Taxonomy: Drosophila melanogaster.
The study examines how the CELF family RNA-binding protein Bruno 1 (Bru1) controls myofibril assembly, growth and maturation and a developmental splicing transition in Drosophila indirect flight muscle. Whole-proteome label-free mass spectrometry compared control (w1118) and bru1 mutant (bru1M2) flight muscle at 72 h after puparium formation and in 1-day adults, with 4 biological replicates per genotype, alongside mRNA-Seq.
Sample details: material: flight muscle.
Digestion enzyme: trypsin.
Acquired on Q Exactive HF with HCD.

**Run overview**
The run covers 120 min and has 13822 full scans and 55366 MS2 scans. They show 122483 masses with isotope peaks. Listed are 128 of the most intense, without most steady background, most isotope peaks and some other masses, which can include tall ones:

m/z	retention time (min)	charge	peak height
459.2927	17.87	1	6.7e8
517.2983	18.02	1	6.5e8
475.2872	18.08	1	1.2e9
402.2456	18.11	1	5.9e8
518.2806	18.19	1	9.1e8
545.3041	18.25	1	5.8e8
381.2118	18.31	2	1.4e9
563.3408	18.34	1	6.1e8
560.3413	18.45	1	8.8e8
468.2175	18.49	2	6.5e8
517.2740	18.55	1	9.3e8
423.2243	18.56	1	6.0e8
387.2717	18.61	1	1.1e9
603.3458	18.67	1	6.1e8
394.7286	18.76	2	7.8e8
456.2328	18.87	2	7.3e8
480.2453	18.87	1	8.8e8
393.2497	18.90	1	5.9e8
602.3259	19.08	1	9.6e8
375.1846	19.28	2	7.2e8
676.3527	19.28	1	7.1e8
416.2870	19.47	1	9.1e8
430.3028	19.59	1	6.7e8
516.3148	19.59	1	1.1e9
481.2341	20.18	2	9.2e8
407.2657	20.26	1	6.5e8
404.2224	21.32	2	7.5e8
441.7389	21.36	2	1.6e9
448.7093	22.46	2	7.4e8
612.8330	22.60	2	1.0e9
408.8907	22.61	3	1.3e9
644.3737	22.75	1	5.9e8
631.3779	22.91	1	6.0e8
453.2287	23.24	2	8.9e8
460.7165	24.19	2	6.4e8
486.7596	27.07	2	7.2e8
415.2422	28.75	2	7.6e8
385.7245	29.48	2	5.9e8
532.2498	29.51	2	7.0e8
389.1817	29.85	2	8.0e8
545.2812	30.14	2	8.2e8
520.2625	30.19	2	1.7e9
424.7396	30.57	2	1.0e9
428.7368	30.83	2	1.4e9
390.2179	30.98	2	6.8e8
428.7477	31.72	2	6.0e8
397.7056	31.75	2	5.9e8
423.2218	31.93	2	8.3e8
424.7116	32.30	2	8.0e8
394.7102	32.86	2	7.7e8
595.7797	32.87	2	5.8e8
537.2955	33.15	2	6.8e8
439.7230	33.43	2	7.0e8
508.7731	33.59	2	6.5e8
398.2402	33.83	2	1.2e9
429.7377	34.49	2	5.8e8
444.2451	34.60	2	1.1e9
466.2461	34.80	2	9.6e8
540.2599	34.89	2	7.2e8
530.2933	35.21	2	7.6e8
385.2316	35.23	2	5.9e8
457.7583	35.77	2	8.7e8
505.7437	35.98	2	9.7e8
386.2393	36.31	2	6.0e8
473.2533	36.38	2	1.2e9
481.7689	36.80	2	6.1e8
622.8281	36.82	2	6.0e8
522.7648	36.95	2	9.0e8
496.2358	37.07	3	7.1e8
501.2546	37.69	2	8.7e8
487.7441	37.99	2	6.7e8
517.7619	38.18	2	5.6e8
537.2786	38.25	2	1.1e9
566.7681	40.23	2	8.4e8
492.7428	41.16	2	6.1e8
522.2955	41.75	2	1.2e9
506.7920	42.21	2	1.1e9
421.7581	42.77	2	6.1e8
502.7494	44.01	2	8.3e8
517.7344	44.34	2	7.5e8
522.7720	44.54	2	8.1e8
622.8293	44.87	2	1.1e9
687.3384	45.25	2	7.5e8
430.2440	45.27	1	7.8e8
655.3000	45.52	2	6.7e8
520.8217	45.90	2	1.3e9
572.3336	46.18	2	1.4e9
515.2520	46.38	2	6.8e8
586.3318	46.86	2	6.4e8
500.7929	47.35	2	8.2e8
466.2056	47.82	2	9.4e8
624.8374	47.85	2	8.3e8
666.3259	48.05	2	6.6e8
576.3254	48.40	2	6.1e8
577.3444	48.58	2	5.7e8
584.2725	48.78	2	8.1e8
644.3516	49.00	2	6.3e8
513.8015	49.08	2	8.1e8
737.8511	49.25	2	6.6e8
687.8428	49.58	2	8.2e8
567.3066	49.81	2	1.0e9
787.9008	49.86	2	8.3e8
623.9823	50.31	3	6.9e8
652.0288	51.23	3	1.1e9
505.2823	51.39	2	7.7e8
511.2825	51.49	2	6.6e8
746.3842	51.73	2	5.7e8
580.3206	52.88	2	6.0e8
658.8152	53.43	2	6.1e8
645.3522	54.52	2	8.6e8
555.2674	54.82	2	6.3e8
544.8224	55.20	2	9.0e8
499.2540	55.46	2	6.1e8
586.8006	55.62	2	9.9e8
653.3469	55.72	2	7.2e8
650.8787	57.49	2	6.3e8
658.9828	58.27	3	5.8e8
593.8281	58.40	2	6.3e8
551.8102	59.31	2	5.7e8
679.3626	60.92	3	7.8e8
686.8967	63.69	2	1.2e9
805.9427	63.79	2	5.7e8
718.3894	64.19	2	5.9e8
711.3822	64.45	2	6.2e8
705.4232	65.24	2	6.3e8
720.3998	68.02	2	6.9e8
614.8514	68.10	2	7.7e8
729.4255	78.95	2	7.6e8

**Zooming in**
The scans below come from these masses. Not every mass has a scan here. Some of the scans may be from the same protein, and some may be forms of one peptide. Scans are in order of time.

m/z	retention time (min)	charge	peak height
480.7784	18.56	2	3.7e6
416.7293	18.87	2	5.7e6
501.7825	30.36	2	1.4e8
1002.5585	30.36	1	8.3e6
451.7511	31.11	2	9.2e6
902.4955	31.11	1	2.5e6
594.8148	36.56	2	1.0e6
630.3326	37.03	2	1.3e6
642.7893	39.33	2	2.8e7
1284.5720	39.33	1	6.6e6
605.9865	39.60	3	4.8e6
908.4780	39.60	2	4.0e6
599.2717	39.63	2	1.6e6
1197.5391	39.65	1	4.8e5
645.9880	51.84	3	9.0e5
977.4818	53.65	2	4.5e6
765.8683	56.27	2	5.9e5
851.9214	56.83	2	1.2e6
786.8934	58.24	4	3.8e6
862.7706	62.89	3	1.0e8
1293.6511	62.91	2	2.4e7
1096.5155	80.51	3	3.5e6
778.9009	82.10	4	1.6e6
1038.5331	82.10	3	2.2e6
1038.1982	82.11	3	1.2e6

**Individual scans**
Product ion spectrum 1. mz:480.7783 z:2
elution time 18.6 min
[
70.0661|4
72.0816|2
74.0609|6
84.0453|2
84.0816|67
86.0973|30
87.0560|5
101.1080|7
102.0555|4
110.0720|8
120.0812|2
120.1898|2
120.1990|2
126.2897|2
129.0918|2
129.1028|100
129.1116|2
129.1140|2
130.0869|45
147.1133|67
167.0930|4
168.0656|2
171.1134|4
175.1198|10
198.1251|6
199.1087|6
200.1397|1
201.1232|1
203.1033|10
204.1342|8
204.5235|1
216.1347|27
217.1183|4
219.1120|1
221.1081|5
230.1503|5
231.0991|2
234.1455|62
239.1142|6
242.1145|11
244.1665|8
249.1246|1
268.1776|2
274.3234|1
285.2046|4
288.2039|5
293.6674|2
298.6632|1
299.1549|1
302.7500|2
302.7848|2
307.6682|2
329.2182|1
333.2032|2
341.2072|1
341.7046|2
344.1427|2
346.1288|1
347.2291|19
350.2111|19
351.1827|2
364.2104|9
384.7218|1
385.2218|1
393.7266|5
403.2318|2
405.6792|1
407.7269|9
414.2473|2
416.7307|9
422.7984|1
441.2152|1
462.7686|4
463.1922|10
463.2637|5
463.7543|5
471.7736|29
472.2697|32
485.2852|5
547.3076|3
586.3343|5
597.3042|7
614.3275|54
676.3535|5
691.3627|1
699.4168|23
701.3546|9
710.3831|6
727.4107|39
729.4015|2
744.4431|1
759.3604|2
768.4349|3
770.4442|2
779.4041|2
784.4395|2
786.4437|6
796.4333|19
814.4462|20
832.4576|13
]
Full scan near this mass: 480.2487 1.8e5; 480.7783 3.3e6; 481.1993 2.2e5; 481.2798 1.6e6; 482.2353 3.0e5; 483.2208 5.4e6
Fragment ions:
y1-H2O+: 129.1028
immonium K-NH3: 84.0816
y1+: 147.1133
y2+: 234.1455
b5+: 614.3275
y1-NH3+: 130.0869
b6+: 727.4107
p-NH3++: 472.2697
immonium L/I: 86.0973
p-H2O++: 471.7736
y2-H2O+: 216.1347
a6+: 699.4168
b7+: 814.4462
b7-H2O+: 796.4333
y3+: 347.2291
y7+: 832.4576
b7++: 407.7269
b6++: 364.2104
y7++: 416.7307
b5-NH3+: 597.3042
a1+: 101.1080
b6-NH3+: 710.3831
y6+: 676.3535
b4+: 485.2852
a5+: 586.3343
immonium E: 102.0555
y2-NH3+: 217.1183
b2+: 285.2046
y5+: 547.3076
b2-NH3+: 268.1776
immonium R: 129.1140
immonium E-H2O: 84.0453
b3+: 414.2473
b5++: 307.6682
int. LS: 201.1232
b5-NH3++: 299.1549
b5-H2O++: 298.6632
y3-H2O+: 329.2182
First choice: KREAELSK (near certain)
Source protein: Myosin heavy chain, muscle (Mhc, P05661)

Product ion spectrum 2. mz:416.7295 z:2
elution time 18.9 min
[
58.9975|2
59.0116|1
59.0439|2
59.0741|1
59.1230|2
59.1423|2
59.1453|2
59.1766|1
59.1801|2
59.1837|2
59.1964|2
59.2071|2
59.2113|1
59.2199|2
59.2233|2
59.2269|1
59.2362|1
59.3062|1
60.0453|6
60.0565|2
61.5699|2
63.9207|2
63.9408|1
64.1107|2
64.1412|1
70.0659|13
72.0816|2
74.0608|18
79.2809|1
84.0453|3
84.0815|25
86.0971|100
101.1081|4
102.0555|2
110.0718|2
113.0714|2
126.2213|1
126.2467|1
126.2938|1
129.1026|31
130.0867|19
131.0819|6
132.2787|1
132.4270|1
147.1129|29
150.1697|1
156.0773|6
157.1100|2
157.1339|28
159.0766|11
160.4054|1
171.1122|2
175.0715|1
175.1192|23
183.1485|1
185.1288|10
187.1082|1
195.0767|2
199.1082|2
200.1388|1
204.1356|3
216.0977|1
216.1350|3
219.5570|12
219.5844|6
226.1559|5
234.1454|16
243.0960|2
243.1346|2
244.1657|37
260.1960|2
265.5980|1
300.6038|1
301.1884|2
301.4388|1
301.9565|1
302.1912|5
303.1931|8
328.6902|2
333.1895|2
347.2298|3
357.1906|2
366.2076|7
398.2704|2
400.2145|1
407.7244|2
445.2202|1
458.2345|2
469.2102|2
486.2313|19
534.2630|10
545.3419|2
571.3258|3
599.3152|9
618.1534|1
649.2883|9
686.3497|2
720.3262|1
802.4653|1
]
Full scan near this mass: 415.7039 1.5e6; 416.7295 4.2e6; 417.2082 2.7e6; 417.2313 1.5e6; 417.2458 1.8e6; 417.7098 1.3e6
Against scan 1, the neutral mass is about 128.10 Da lighter. Shared peaks include scan 1's y1+, y2+ and y3+. Shifted by that mass: scan 1's b4+ to 357.1906 (b3+ here), b5+ to 486.2313 (b4+ here), b6+ to 599.3152 (b5+ here), b7+ to 686.3497 (b6+ here).
Fragment ions:
immonium L/I: 86.0971
y1-H2O+: 129.1026
y1+: 147.1129
immonium K-NH3: 84.0815
b4+: 486.2313
y1-NH3+: 130.0867
y2+: 234.1454
b5+: 599.3152
immonium S: 60.0453
immonium K: 101.1081
y3+: 347.2298
immonium E-H2O: 84.0453
y2-H2O+: 216.1350
immonium E: 102.0555
p-H2O++: 407.7244
b6+: 686.3497
b3+: 357.1906
a4+: 458.2345
b4-NH3+: 469.2102
First choice: REAELSK (very likely)
Source protein: Myosin heavy chain, muscle (Mhc, P05661)

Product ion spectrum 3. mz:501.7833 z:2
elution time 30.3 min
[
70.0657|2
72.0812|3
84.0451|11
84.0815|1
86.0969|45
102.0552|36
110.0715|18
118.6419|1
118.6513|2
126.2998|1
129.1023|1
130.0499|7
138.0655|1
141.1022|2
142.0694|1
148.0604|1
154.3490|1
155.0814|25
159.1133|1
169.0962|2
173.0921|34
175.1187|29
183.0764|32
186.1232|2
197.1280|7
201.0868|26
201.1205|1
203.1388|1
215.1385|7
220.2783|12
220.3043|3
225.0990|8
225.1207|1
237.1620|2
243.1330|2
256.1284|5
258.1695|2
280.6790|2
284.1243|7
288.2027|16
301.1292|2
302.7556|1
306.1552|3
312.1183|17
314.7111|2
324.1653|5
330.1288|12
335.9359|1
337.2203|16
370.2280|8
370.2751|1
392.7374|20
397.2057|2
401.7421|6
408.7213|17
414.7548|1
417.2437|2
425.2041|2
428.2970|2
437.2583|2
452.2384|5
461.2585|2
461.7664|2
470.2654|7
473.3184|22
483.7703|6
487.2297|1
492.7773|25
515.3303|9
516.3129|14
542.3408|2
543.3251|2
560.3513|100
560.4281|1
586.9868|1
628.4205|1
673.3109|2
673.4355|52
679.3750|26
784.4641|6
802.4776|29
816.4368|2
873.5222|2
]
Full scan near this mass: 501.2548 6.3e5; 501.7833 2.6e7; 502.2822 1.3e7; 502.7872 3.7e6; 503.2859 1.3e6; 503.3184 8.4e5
Fragment ions:
y4+: 560.3513
y5+: 673.4355
immonium L/I: 86.0969
a1+: 102.0552
a2+: 173.0921
b2-H2O+: 183.0764
y1+: 175.1187
y6+: 802.4776
b2+: 201.0868
p-H2O++: 492.7773
y3+: 473.3184
y6-H2O++: 392.7374
b3-H2O+: 312.1183
y2+: 288.2027
y5++: 337.2203
b3+: 330.1288
immonium E-H2O: 84.0451
int. EL-CO: 215.1385
y6-H2O+: 784.4641
y6++: 401.7421
y7+: 873.5222
y7++: 437.2583
int. EL: 243.1330
y4-NH3+: 543.3251
y4-H2O+: 542.3408
b4-H2O+: 425.2041
y4++: 280.6790
First choice: EAELSK(+57.02)LR (very likely)
Source protein: Myosin heavy chain, muscle (Mhc, P05661)

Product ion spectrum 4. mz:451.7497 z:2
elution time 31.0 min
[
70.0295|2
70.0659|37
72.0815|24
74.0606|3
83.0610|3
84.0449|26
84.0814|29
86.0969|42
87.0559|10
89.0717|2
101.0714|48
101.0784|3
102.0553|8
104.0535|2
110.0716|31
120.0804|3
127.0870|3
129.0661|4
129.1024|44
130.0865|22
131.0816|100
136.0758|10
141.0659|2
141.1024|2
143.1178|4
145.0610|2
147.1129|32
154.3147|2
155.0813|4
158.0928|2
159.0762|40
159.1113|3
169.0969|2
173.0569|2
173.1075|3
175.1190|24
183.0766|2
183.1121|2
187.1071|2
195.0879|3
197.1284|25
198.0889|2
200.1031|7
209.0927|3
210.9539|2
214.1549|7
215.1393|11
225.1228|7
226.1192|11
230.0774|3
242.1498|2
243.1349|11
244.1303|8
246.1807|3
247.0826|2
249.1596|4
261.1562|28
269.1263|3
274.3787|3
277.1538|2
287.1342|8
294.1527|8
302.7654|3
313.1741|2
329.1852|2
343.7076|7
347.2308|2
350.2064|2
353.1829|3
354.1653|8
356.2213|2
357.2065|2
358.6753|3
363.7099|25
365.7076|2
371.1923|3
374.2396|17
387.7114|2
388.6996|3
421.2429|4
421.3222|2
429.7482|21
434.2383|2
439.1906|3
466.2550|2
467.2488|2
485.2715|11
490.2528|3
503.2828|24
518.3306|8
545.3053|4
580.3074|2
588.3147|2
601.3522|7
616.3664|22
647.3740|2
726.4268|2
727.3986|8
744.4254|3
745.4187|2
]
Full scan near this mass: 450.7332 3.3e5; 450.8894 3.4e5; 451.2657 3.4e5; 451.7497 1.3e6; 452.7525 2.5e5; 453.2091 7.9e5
Fragment ions:
a2+: 131.0816
immonium Q: 101.0714
y1-H2O+: 129.1024
immonium L/I: 86.0969
b2+: 159.0762
y1+: 147.1129
immonium K-NH3: 84.0814
y2+: 261.1562
immonium E-H2O: 84.0449
y6-H2O++: 363.7099
y4+: 503.2828
y5+: 616.3664
y1-NH3+: 130.0865
y3+: 374.2396
int. IE: 243.1349
y4-H2O+: 485.2715
int. IE-CO: 215.1393
immonium N: 87.0559
y2-NH3+: 244.1303
immonium E: 102.0553
b3+: 287.1342
y6-NH3+: 727.3986
int. IE-H2O: 225.1228
int. AQ: 200.1031
int. QI-CO: 214.1549
int. QIE-H2O: 353.1829
y6+: 744.4254
b3-H2O+: 269.1263
int. QIE: 371.1923
b2-H2O+: 141.0659
int. QI: 242.1498
First choice: SAQIELNK (near certain)
Source protein: Myosin heavy chain, muscle (Mhc, P05661)

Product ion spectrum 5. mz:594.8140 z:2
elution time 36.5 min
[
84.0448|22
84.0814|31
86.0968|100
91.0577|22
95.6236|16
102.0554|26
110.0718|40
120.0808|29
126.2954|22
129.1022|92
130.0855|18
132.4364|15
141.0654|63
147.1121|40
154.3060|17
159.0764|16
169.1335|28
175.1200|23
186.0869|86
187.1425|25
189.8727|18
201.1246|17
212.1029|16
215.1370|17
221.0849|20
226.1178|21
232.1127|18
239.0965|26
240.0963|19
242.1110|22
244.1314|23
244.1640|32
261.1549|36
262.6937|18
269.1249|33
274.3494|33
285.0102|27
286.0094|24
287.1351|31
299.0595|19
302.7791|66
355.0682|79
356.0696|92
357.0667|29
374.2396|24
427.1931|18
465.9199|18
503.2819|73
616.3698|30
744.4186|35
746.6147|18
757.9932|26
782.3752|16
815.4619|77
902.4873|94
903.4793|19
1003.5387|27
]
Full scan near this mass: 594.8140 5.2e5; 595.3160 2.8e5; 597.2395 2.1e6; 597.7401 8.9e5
Against scan 4, this peptide measures about 286.13 Da heavier. Recurring here: scan 4's y1+, y2+, y3+, y4+, y5+ and y6+.
Fragment ions:
immonium L/I: 86.0968
y8+: 902.4873
y1-H2O+: 129.1022
b3+: 186.0869
y7+: 815.4619
y4+: 503.2819
y1+: 147.1121
y2+: 261.1549
y6+: 744.4186
b4-H2O+: 269.1249
immonium K-NH3: 84.0814
b4+: 287.1351
y5+: 616.3698
y9+: 1003.5387
immonium E: 102.0554
y3+: 374.2396
y2-NH3+: 244.1314
immonium E-H2O: 84.0448
b6-H2O+: 427.1931
y1-NH3+: 130.0855
First choice: GGATSAQIELNK (near certain)
Source protein: Myosin heavy chain, muscle (Mhc, P05661)

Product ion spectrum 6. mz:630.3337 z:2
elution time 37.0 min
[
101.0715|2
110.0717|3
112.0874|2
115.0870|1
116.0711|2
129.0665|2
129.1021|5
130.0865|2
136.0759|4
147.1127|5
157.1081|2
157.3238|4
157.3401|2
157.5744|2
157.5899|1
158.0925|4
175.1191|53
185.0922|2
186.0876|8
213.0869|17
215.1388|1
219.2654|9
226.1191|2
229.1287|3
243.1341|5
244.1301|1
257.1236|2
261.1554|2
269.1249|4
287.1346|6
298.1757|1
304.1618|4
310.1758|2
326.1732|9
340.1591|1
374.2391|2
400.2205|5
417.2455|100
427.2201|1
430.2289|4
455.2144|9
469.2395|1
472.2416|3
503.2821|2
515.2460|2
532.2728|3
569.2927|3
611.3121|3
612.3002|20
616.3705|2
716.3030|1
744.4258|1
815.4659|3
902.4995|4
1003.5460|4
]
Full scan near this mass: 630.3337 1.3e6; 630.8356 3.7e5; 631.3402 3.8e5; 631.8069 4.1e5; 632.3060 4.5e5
Relative to scan 5, the neutral mass is about 71.04 Da heavier. The peaks in common include that scan's y2+, y3+, y4+, y5+, y6+, y7+, y8+ and y9+. Shifted by that mass: scan 5's b3+ to 257.1236 (b4+ here).
Fragment ions:
b3+: 186.0876
y1-H2O+: 129.1021
y1+: 147.1127
a3+: 158.0925
y8+: 902.4995
y9+: 1003.5460
y7+: 815.4659
a4+: 229.1287
y2+: 261.1554
y4+: 503.2821
y1-NH3+: 130.0865
y3+: 374.2391
b2+: 129.0665
a2+: 101.0715
b4+: 257.1236
y5+: 616.3705
y6+: 744.4258
b5-H2O+: 340.1591
y2-NH3+: 244.1301
First choice: AGGATSAQIELNK (very likely)
Source protein: Myosin heavy chain, muscle (Mhc, P05661)

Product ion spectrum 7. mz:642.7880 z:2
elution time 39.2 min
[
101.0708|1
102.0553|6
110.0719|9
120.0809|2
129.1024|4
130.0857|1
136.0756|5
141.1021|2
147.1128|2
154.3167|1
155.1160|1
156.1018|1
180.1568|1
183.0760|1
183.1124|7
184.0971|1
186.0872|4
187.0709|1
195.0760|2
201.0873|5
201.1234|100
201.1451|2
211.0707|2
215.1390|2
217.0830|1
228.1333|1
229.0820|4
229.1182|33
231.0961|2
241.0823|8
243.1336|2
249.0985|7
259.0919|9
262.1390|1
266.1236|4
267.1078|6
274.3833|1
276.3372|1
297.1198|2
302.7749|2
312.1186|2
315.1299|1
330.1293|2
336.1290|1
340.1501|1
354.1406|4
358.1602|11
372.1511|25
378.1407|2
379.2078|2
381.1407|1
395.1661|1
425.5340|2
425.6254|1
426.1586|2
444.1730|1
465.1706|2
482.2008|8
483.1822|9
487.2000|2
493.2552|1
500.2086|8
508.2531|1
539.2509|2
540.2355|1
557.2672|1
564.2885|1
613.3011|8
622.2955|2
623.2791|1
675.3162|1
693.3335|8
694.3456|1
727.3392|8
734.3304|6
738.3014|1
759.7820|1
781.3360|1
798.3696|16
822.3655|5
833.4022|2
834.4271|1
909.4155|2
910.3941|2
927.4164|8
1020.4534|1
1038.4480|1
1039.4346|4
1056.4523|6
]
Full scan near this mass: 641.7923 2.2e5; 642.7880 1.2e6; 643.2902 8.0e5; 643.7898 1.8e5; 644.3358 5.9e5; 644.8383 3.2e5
Fragment ions:
a2+: 201.1234
b2+: 229.1182
y3+: 372.1511
y7+: 798.3696
b3+: 358.1602
y4-NH3+: 483.1822
immonium H: 110.0719
int. EE: 259.0919
y4-H2O+: 482.2008
y6+: 727.3392
y4+: 500.2086
y5+: 613.3011
y8+: 927.4164
int. EE-H2O: 241.0823
int. HE-H2O: 249.0985
int. HE: 267.1078
y9+: 1056.4523
immonium E: 102.0553
int. EA: 201.0873
int. AN: 186.0872
int. QH: 266.1236
y9-NH3+: 1039.4346
y3-H2O+: 354.1406
y8-H2O+: 909.4155
int. LE: 243.1336
y8-NH3+: 910.3941
b4+: 487.2000
int. EAN-H2O: 297.1198
int. IQH: 379.2078
int. EEA: 330.1293
int. EE-CO: 231.0961
int. EEA-H2O: 312.1186
int. LE-CO: 215.1390
int. EEAN: 444.1730
b3-H2O+: 340.1501
b5-H2O+: 540.2355
int. IQHE: 508.2531
y7-NH3+: 781.3360
int. EA-H2O: 183.0760
int. QHE: 395.1661
y9-H2O+: 1038.4480
int. NI: 228.1333
int. EAN: 315.1299
y2-H2O+: 217.0830
immonium Q: 101.0708
First choice: DLEEANIQHES (near certain)
Source protein: Myosin heavy chain, muscle (Mhc, P05661)

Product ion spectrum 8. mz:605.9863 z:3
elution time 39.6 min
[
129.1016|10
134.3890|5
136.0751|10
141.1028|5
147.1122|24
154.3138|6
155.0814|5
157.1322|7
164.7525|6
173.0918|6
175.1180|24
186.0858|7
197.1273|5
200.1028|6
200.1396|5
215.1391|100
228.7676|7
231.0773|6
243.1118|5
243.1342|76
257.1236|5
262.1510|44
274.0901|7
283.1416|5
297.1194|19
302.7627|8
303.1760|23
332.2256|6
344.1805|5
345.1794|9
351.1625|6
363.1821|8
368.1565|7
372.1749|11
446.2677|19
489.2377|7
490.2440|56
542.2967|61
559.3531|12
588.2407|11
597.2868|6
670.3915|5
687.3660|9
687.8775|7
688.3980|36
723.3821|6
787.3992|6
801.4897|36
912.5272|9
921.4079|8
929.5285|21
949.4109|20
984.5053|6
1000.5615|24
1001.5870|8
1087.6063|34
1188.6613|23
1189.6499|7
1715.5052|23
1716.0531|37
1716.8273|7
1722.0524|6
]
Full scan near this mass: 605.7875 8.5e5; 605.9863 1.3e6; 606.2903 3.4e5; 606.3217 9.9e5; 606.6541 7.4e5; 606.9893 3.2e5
Fragment ions:
a2+: 215.1391
b2+: 243.1342
y5+: 688.3980
y6+: 801.4897
y9+: 1087.6063
y1+: 147.1122
y8+: 1000.5615
y10+: 1188.6613
y7+: 929.5285
y3+: 446.2677
y4+: 559.3531
b3+: 372.1749
y1-H2O+: 129.1016
y13++: 687.3660
y7-NH3+: 912.5272
int. AGG: 186.0858
y2+: 332.2256
int. AQ: 200.1028
y15++: 787.3992
int. AT: 173.0918
y5-H2O+: 670.3915
a3+: 344.1805
int. AT-H2O: 155.0814
int. AGGA: 257.1236
First choice: LEEAGGATSAQIELNK(+57.02)K (very likely)
Source protein: Myosin heavy chain, muscle (Mhc, P05661)

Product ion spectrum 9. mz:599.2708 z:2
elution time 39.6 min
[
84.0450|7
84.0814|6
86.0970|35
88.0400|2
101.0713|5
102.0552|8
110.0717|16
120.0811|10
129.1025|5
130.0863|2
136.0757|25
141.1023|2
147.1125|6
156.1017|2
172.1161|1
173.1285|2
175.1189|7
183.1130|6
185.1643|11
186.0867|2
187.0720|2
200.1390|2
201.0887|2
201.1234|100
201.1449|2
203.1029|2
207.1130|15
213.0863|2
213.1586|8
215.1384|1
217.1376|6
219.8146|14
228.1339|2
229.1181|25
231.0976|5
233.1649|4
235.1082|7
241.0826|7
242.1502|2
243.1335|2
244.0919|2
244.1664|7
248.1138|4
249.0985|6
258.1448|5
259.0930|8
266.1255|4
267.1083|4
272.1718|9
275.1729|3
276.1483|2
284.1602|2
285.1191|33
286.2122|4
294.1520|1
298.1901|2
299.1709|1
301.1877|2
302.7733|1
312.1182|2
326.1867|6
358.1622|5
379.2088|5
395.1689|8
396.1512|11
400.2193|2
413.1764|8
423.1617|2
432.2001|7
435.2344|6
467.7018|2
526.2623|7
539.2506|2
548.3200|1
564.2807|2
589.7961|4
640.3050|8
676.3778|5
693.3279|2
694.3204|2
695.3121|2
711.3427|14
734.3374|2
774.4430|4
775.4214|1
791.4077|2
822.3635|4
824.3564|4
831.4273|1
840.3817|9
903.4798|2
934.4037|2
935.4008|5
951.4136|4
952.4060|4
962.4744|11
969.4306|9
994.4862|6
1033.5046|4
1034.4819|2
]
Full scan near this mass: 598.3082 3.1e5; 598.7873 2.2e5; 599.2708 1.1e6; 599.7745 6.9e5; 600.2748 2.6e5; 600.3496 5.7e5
Compared with scan 7, this peptide measures about 87.03 Da lighter. Recurring here: scan 7's b2+ and b3+. Moved by the same mass: that scan's y3+ to 285.1191 (y2+ here), y4+ to 413.1764 (y3+ here), y5+ to 526.2623 (y4+ here), y6+ to 640.3050 (y5+ here), y7+ to 711.3427 (y6+ here).
Fragment ions:
a2+: 201.1234
immonium L/I: 86.0970
y2+: 285.1191
b2+: 229.1181
immonium H: 110.0717
y6+: 711.3427
y3-NH3+: 396.1512
y8+: 969.4306
y7+: 840.3817
y5+: 640.3050
y3-H2O+: 395.1689
int. EE: 259.0930
y3+: 413.1764
immonium E: 102.0552
y4+: 526.2623
int. EE-H2O: 241.0826
immonium E-H2O: 84.0450
b3+: 358.1622
int. EE-CO: 231.0976
int. IQH: 379.2088
immonium Q: 101.0713
y2-H2O+: 267.1083
y8-NH3+: 952.4060
y8-H2O+: 951.4136
int. QH: 266.1255
y6-NH3+: 694.3204
a1+: 88.0400
int. EA: 201.0887
y6-H2O+: 693.3279
int. LE: 243.1335
int. NI-CO: 200.1390
int. NI: 228.1339
int. IQ: 242.1502
int. AN: 186.0867
int. ANI: 299.1709
int. LE-CO: 215.1384
First choice: DLEEANIQHE (near certain)
Source protein: Myosin heavy chain, muscle (Mhc, P05661)

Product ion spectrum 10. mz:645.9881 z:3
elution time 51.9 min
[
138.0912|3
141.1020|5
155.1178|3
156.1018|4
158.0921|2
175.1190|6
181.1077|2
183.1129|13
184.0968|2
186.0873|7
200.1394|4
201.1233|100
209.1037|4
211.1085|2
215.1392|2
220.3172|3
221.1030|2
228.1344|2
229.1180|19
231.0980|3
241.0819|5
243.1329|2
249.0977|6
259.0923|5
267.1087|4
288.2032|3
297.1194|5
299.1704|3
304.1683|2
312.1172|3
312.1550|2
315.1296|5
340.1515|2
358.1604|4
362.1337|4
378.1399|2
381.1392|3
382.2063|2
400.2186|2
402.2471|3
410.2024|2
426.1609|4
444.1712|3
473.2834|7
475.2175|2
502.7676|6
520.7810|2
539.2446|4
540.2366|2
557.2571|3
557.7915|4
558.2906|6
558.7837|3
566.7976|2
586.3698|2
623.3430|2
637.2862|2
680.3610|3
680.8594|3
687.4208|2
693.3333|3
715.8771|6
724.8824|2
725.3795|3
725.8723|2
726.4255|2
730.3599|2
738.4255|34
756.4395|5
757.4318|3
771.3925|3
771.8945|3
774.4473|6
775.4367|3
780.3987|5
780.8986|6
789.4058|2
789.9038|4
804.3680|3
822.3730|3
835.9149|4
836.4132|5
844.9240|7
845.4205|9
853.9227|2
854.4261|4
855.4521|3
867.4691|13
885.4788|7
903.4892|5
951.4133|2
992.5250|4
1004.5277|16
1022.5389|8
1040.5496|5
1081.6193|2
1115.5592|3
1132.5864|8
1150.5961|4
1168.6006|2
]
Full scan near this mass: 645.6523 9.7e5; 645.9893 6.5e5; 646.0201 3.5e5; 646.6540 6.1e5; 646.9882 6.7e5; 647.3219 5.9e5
Fragment ions:
a2+: 201.1233
b2+: 229.1180
y15-H2O++: 845.4205
y9-H2O+: 1022.5389
y8-H2O+: 885.4788
int. AN: 186.0873
y4+: 473.2834
y1+: 175.1190
y14-H2O++: 780.8986
int. HE-H2O: 249.0977
y7+: 774.4473
y9+: 1040.5496
int. EE: 259.0923
y7-H2O+: 756.4395
y8+: 903.4892
int. EE-H2O: 241.0819
y10-H2O+: 1150.5961
int. HE: 267.1087
int. NL-CO: 200.1394
b3+: 358.1604
y15++: 854.4261
y14++: 789.9038
y12-H2O++: 680.8594
y2+: 288.2032
y13++: 725.3795
int. EE-CO: 231.0980
y3+: 402.2471
int. LAN: 299.1704
y7-NH3+: 757.4318
b3-H2O+: 340.1515
int. AN(-17.03)IQ: 410.2024
y5+: 586.3698
int. NL: 228.1344
b2-H2O+: 211.1085
b5-H2O+: 540.2366
int. TL: 215.1392
y9++: 520.7810
y6+: 687.4208
y1-NH3+: 158.0921
int. TLAN: 400.2186
y10+: 1168.6006
int. LE: 243.1329
First choice: DLEEAN(-17.03)IQHESTLANLR (likely)
Source protein: Myosin heavy chain, muscle (Mhc, P05661), if the peptide is right

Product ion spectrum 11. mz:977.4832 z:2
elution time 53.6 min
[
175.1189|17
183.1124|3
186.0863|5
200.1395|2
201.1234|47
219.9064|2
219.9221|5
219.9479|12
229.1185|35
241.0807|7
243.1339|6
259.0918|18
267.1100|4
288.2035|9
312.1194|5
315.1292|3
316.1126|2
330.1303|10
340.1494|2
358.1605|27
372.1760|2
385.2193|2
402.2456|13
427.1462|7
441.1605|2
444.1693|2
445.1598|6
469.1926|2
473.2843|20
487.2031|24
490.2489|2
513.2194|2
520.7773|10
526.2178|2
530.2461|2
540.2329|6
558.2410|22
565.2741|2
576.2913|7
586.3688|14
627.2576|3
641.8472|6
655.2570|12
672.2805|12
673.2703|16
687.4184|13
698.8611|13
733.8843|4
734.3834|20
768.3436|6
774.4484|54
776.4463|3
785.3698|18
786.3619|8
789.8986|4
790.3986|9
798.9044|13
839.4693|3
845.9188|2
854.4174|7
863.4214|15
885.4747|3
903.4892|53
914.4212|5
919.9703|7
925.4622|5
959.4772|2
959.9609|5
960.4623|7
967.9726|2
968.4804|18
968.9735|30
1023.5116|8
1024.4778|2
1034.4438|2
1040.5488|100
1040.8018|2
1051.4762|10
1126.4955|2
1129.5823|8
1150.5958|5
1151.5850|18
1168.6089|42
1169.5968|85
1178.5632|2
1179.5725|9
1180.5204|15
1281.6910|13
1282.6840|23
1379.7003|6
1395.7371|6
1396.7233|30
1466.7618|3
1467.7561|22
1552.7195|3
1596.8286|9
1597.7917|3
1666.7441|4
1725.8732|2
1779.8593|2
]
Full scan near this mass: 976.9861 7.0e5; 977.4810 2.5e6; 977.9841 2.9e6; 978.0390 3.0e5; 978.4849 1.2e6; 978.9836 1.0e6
Against scan 7, the neutral mass is about 669.39 Da heavier. The peaks in common include scan 7's b2+, b3+ and b4+. Moved by the same mass: that scan's y6+ to 1396.7233 (y12+ here), y7+ to 1467.7561 (y13+ here).
Fragment ions:
y9+: 1040.5488
y7+: 774.4484
y8+: 903.4892
a2+: 201.1234
y10+: 1168.6089
b2+: 229.1185
y12+: 1396.7233
p-NH3++: 968.9735
b3+: 358.1605
b4+: 487.2031
b5+: 558.2410
y13+: 1467.7561
y13++: 734.3834
y4+: 473.2843
y10-NH3+: 1151.5850
p-H2O++: 968.4804
int. EE: 259.0918
y1+: 175.1189
b6+: 673.2703
y15++: 863.4214
b10+: 1180.5204
y5+: 586.3688
y14++: 798.9044
y12++: 698.8611
y3+: 402.2456
y11+: 1281.6910
y6+: 687.4184
b6-H2O+: 655.2570
y9++: 520.7773
b9+: 1051.4762
int. EEA: 330.1303
y14-NH3++: 790.3986
y2+: 288.2035
b7+: 786.3619
y9-NH3+: 1023.5116
y16++: 919.9703
y15-H2O++: 854.4174
y10-NH3++: 576.2913
int. EE-H2O: 241.0807
b7-H2O+: 768.3436
b5-H2O+: 540.2329
int. LE: 243.1339
y12-NH3+: 1379.7003
int. EEAN(+0.98): 445.1598
y10-H2O+: 1150.5958
int. EEA-H2O: 312.1194
int. AN: 186.0863
b8+: 914.4212
y14-H2O++: 789.8986
b15+: 1666.7441
int. HE: 267.1100
b14+: 1552.7195
y8-H2O+: 885.4747
a5+: 530.2461
b4-H2O+: 469.1926
int. LEE: 372.1760
b3-H2O+: 340.1494
int. EAN(+0.98): 316.1126
b9-NH3+: 1034.4438
b16+: 1779.8593
y3-NH3+: 385.2193
First choice: DLEEAN(+0.98)IQHESTLANLR (likely) / DLEEANIQ(+0.98)HESTLANLR (long shot)
Source protein: Myosin heavy chain, muscle (Mhc, P05661)

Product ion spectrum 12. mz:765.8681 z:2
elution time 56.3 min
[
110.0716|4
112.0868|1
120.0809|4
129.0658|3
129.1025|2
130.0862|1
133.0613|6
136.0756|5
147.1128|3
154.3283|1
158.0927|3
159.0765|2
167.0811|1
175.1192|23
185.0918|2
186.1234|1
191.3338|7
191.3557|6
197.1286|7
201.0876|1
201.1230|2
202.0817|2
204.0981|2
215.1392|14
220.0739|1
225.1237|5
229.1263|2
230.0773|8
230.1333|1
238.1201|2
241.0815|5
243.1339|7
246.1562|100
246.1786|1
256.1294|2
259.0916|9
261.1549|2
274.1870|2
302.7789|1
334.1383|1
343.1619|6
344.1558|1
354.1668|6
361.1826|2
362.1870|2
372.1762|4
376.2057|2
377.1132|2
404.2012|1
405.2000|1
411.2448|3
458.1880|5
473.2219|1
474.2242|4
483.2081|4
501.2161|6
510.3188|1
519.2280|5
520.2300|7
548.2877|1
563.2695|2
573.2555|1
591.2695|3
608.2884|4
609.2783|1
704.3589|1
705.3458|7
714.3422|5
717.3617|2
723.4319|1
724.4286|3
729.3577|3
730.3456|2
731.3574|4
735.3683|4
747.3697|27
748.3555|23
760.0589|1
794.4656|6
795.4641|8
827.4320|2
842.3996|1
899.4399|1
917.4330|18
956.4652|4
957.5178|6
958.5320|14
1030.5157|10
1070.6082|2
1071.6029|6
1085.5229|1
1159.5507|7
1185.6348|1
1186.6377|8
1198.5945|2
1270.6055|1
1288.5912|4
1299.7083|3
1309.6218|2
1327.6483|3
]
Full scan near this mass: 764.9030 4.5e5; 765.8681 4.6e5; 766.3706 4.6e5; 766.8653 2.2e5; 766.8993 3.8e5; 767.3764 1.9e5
Fragment ions:
y9+: 917.4330
a2+: 215.1392
y10+: 1030.5157
b2+: 243.1339
y11+: 1159.5507
b3-H2O+: 354.1668
y2+: 133.0613
b4+: 501.2161
b2-H2O+: 225.1237
y7-NH3+: 714.3422
b8+: 956.4652
y12+: 1288.5912
y7+: 731.3574
b3+: 372.1762
b4-H2O+: 483.2081
b11+: 1327.6483
y3+: 204.0981
b10+: 1198.5945
b11-H2O+: 1309.6218
y8-H2O+: 842.3996
a4+: 473.2219
y12-H2O+: 1270.6055
immonium R-NH3: 112.0868
First choice: ELEELGERLEEAGG (near certain)
Source protein: Myosin heavy chain, muscle (Mhc, P05661)

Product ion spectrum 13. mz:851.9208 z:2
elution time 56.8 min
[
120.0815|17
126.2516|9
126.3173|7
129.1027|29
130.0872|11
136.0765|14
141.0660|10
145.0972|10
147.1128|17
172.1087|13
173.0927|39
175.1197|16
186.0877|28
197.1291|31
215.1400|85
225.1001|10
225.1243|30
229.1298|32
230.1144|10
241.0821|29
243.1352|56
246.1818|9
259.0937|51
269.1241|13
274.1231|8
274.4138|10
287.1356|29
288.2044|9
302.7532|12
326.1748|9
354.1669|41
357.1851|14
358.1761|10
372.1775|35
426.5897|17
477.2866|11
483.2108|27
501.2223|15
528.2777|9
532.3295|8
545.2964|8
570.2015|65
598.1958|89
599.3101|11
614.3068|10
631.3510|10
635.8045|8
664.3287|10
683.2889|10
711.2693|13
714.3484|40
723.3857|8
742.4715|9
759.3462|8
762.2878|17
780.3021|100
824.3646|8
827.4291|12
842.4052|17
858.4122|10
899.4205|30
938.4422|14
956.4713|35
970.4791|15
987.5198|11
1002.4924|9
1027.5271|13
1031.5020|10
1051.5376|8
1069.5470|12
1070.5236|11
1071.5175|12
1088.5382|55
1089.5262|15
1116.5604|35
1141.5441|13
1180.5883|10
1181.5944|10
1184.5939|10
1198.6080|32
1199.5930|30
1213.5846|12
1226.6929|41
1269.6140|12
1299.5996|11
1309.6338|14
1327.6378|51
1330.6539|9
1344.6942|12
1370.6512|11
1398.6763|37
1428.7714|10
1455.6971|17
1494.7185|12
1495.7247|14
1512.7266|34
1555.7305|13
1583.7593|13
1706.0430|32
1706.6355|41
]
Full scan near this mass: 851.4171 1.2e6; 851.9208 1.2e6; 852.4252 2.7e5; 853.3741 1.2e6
Against scan 12, this peptide measures about 172.11 Da heavier. The peaks in common include scan 12's b2+, b3+, b4+, b8+, b10+ and b11+. Shifted by that mass: scan 12's y9+ to 1089.5262 (y11+ here).
Fragment ions:
a2+: 215.1400
b2+: 243.1352
b11+: 1327.6378
b3-H2O+: 354.1669
y2-H2O+: 173.0927
b12+: 1398.6763
b8+: 956.4713
b3+: 372.1775
b14+: 1512.7266
b10+: 1198.6080
b2-H2O+: 225.1243
y4-H2O+: 287.1356
int. AGG: 186.0877
b4-H2O+: 483.2108
b13+: 1455.6971
b4+: 501.2223
y11+: 1089.5262
b11-H2O+: 1309.6338
b14-H2O+ isotope: 1495.7247
b15+: 1583.7593
b14-H2O+: 1494.7185
b9+: 1069.5470
y11-H2O+: 1071.5175
y12-H2O+: 1184.5939
b10-H2O+ isotope: 1181.5944
b5+: 614.3068
b10-H2O+: 1180.5883
y3-H2O+: 230.1144
y5-H2O+: 358.1761
b11++: 664.3287
int. ERLE: 528.2777
b9-H2O+: 1051.5376
First choice: ELEELGERLEEAGGAT (very likely)
Source protein: Myosin heavy chain, muscle (Mhc, P05661)

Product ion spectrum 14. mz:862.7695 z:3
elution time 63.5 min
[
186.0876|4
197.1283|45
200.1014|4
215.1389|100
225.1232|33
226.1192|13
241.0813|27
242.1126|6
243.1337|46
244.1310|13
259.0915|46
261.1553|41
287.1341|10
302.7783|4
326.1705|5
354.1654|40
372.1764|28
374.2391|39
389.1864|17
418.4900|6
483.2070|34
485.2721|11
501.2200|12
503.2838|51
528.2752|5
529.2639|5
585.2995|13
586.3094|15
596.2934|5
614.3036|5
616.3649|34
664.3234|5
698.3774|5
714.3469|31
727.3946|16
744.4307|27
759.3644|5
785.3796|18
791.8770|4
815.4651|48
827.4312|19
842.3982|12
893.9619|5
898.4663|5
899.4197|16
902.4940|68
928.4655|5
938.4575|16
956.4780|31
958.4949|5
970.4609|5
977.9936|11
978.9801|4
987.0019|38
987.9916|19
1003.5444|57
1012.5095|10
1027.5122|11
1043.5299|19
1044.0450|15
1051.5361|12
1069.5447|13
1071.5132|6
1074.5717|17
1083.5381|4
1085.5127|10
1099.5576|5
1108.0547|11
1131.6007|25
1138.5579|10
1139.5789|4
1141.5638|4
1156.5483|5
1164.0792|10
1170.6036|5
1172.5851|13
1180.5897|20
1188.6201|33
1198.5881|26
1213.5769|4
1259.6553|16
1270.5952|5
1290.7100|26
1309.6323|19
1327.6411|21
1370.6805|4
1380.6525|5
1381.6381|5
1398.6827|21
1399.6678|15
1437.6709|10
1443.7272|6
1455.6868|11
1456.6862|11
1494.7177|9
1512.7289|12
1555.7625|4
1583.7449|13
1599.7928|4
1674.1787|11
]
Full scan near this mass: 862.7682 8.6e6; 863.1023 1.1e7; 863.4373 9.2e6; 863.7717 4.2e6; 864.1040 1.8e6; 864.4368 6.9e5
Against scan 13, this peptide measures about 883.46 Da heavier. Recurring here: scan 13's b9+, b10+, b11+, b11++, b12+, b13+, b14+ and b15+.
Fragment ions:
a2+: 215.1389
y8+: 902.4940
y9+: 1003.5444
y4+: 503.2838
y7+: 815.4651
b2+: 243.1337
int. EE: 259.0915
y2+: 261.1553
b3-H2O+: 354.1654
y3+: 374.2391
y19++: 987.0019
b4-H2O+: 483.2070
y5+: 616.3649
b2-H2O+: 225.1232
y12+: 1188.6201
b8+: 956.4780
b3+: 372.1764
y6+: 744.4307
int. EE-H2O: 241.0813
b10+: 1198.5881
y11+: 1131.6007
b11+: 1327.6411
b12+: 1398.6827
b10-H2O+: 1180.5897
y20++: 1043.5299
b11-H2O+: 1309.6323
y10+: 1074.5717
b8-H2O+: 938.4575
y6-NH3+: 727.3946
y13+: 1259.6553
y12-NH3++: 586.3094
y22++: 1172.5851
b15+: 1583.7449
y2-NH3+: 244.1310
b9+: 1069.5447
b14+: 1512.7289
b9-H2O+: 1051.5361
b4+: 501.2200
y19-H2O++: 977.9936
y21++: 1108.0547
b13+ isotope: 1456.6862
b13+: 1455.6868
y4-H2O+: 485.2721
b13-H2O+: 1437.6709
int. SAQ: 287.1341
y22-NH3++: 1164.0792
b14-H2O+: 1494.7177
b12-H2O+: 1380.6525
b5-H2O+: 596.2934
b11++: 664.3234
y17++: 893.9619
y21-NH3++: 1099.5576
b12-NH3+: 1381.6381
y15++: 759.3644
y18++: 958.4949
int. ERLE: 528.2752
y12-H2O+: 1170.6036
b5+: 614.3036
y14-H2O+: 1370.6805
int. AQ: 200.1014
a15+: 1555.7625
int. AGG: 186.0876
First choice: ELEELGERLEEAGGATSAQIELNK (near certain)
Source protein: Myosin heavy chain, muscle (Mhc, P05661)

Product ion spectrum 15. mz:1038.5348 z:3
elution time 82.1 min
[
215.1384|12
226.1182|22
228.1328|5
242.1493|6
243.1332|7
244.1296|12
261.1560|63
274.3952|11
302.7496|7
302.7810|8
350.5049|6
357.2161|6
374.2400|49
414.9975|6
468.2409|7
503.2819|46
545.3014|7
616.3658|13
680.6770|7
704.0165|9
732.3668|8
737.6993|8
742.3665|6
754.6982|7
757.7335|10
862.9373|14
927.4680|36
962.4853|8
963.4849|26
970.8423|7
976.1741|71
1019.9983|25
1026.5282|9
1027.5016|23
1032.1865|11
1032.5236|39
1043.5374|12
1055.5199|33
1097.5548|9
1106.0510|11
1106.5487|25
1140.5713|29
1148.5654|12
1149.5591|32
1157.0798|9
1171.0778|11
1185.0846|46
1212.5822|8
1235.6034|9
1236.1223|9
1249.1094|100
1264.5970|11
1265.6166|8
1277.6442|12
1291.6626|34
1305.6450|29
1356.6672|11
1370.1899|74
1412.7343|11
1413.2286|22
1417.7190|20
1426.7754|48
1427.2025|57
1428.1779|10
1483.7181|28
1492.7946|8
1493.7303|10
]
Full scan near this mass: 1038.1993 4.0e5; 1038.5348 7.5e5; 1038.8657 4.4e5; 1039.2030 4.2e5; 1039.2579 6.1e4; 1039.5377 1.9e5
Fragment ions:
b24++: 1249.1094
b26++: 1370.1899
y27+++: 976.1741
y2+: 261.1560
y3+: 374.2400
y4+: 503.2819
b23++: 1185.0846
p-NH3+++: 1032.5236
b16++: 927.4680
b20++: 1055.5199
b22++: 1149.5591
b10+: 1140.5713
b25++: 1305.6450
b28++: 1483.7181
b21++ isotope: 1106.5487
b19++: 1019.9983
b9+: 1027.5016
b27-H2O++: 1417.7190
b15++: 862.9373
y5+: 616.3658
y2-NH3+: 244.1296
y20++: 1043.5374
int. EL-CO: 215.1384
b21++: 1106.0510
p-H2O+++: 1032.1865
b21-NH3++: 1097.5548
int. EL: 243.1332
y3-NH3+: 357.2161
int. QI: 242.1493
int. LN: 228.1328
First choice: ADLARELEELGERLEEAGGATSAQIELNK as its M+1 isotope (near certain)
Source protein: Myosin heavy chain, muscle (Mhc, P05661)

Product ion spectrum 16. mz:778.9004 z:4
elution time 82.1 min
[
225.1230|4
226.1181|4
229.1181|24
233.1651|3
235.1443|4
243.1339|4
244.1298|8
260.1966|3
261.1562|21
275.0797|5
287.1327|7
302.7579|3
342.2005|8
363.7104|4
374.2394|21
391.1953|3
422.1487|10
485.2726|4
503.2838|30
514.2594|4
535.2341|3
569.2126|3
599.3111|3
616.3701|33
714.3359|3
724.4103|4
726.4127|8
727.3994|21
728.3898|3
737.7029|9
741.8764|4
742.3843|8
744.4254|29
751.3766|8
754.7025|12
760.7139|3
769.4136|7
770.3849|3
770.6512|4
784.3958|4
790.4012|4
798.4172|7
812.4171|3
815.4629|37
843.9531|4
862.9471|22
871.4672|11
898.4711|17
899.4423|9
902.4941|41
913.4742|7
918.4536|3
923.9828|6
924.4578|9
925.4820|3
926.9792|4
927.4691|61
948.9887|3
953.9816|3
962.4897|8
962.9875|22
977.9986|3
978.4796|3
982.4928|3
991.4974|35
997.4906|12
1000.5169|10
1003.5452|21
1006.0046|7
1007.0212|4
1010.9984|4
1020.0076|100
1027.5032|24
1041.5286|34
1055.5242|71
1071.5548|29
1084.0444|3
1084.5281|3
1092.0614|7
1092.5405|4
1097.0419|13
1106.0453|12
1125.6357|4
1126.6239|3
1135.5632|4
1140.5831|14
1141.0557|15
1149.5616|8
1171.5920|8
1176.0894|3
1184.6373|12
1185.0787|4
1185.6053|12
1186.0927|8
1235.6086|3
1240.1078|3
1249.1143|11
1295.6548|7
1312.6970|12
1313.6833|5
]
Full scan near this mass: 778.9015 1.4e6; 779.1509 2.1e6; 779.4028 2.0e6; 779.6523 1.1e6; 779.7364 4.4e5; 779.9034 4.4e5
Relative to scan 14, the neutral mass is about 526.29 Da heavier. The peaks in common include scan 14's y2+, y3+, y4+, y5+, y6+, y7+, y8+ and y9+. Moved by the same mass, divided by the ion's charge: that scan's b2+ to 769.4136 (b7+ here), b3+ to 898.4711 (b8+ here), b4+ to 1027.5032 (b9+ here), b5+ to 1140.5831 (b10+ here), b11++ to 927.4691 (b16++ here).
Fragment ions:
b19++: 1020.0076
b20++: 1055.5242
b16++: 927.4691
y8+: 902.4941
y7+: 815.4629
b18++: 991.4974
y5+: 616.3701
y4+: 503.2838
y6+: 744.4254
b9+: 1027.5032
b17++: 962.9875
b15++: 862.9471
y2+: 261.1562
y3+: 374.2394
y9+: 1003.5452
y6-NH3+: 727.3994
b8+: 898.4711
b22-NH3++: 1141.0557
b10+: 1140.5831
b21-H2O++: 1097.0419
b21++: 1106.0453
b24++: 1249.1143
b21+++: 737.7029
y2-NH3+: 244.1298
y12-NH3+: 1171.5920
b22++: 1149.5616
y6-H2O+: 726.4127
b7+: 769.4136
b14++: 798.4172
y6-H2O++: 363.7104
y4-H2O+: 485.2726
int. EL: 243.1339
b19-H2O++: 1010.9984
b23+++: 790.4012
b13++: 741.8764
int. EL-H2O: 225.1230
b9++: 514.2594
b23++: 1185.0787
b18-H2O++: 982.4928
b17-H2O++: 953.9816
y19-H2O++: 977.9986
b23-H2O++: 1176.0894
b16-H2O++: 918.4536
y19-NH3++: 978.4796
b24-H2O++: 1240.1078
b11++: 599.3111
First choice: ADLARELEELGERLEEAGGATSAQIELNK (near certain)
Source protein: Myosin heavy chain, muscle (Mhc, P05661)
Likely co-fragmented peptide: DIIFC(+57.02)NFLQIAEFHNNVLK/3 at m/z 779.07, with b2+ 229.1181, y2+ 260.1966, b3+ 342.2005, y6+ 724.4103, y8+ 1000.5169, y9+ 1071.5548, y10+ 1184.6373, y11+ 1312.6970

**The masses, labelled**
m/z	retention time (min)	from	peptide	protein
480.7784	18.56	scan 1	KREAELSK	Mhc
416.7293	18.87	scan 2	REAELSK	Mhc
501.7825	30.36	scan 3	EAELSK(+57.02)LR	Mhc
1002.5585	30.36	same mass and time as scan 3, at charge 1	EAELSK(+57.02)LR	Mhc
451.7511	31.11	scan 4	SAQIELNK	Mhc
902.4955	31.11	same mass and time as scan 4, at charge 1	SAQIELNK	Mhc
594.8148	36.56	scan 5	GGATSAQIELNK	Mhc
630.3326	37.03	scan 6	AGGATSAQIELNK	Mhc
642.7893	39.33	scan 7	DLEEANIQHES	Mhc
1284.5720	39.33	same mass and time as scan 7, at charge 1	DLEEANIQHES	Mhc
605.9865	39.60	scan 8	LEEAGGATSAQIELNK(+57.02)K	Mhc
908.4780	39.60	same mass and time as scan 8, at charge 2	LEEAGGATSAQIELNK(+57.02)K	Mhc
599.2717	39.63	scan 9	DLEEANIQHE	Mhc
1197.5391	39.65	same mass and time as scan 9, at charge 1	DLEEANIQHE	Mhc
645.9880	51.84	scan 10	DLEEAN(-17.03)IQHESTLANLR (uncertain)	Mhc, if the peptide is right
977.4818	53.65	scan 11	DLEEAN(+0.98)IQHESTLANLR (site uncertain)	Mhc
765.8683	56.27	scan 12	ELEELGERLEEAGG	Mhc
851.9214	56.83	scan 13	ELEELGERLEEAGGAT	Mhc
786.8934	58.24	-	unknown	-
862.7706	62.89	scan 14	ELEELGERLEEAGGATSAQIELNK	Mhc
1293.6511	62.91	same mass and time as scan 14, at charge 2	ELEELGERLEEAGGATSAQIELNK	Mhc
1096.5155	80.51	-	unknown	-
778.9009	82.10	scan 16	ADLARELEELGERLEEAGGATSAQIELNK	Mhc
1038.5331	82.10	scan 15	ADLARELEELGERLEEAGGATSAQIELNK as its M+1 isotope	Mhc
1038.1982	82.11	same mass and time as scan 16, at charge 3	ADLARELEELGERLEEAGGATSAQIELNK	Mhc

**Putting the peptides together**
- Scans 1, 2, 3, 4, 5, 6, 7, 8, 9, 11, 12, 13, 14, 15 and 16: 14 peptides of Myosin heavy chain, muscle (Mhc, P05661). These scans cover residues 1136-1174 and 1176-1192 of its 1962 residues. Scan 10 may belong here too.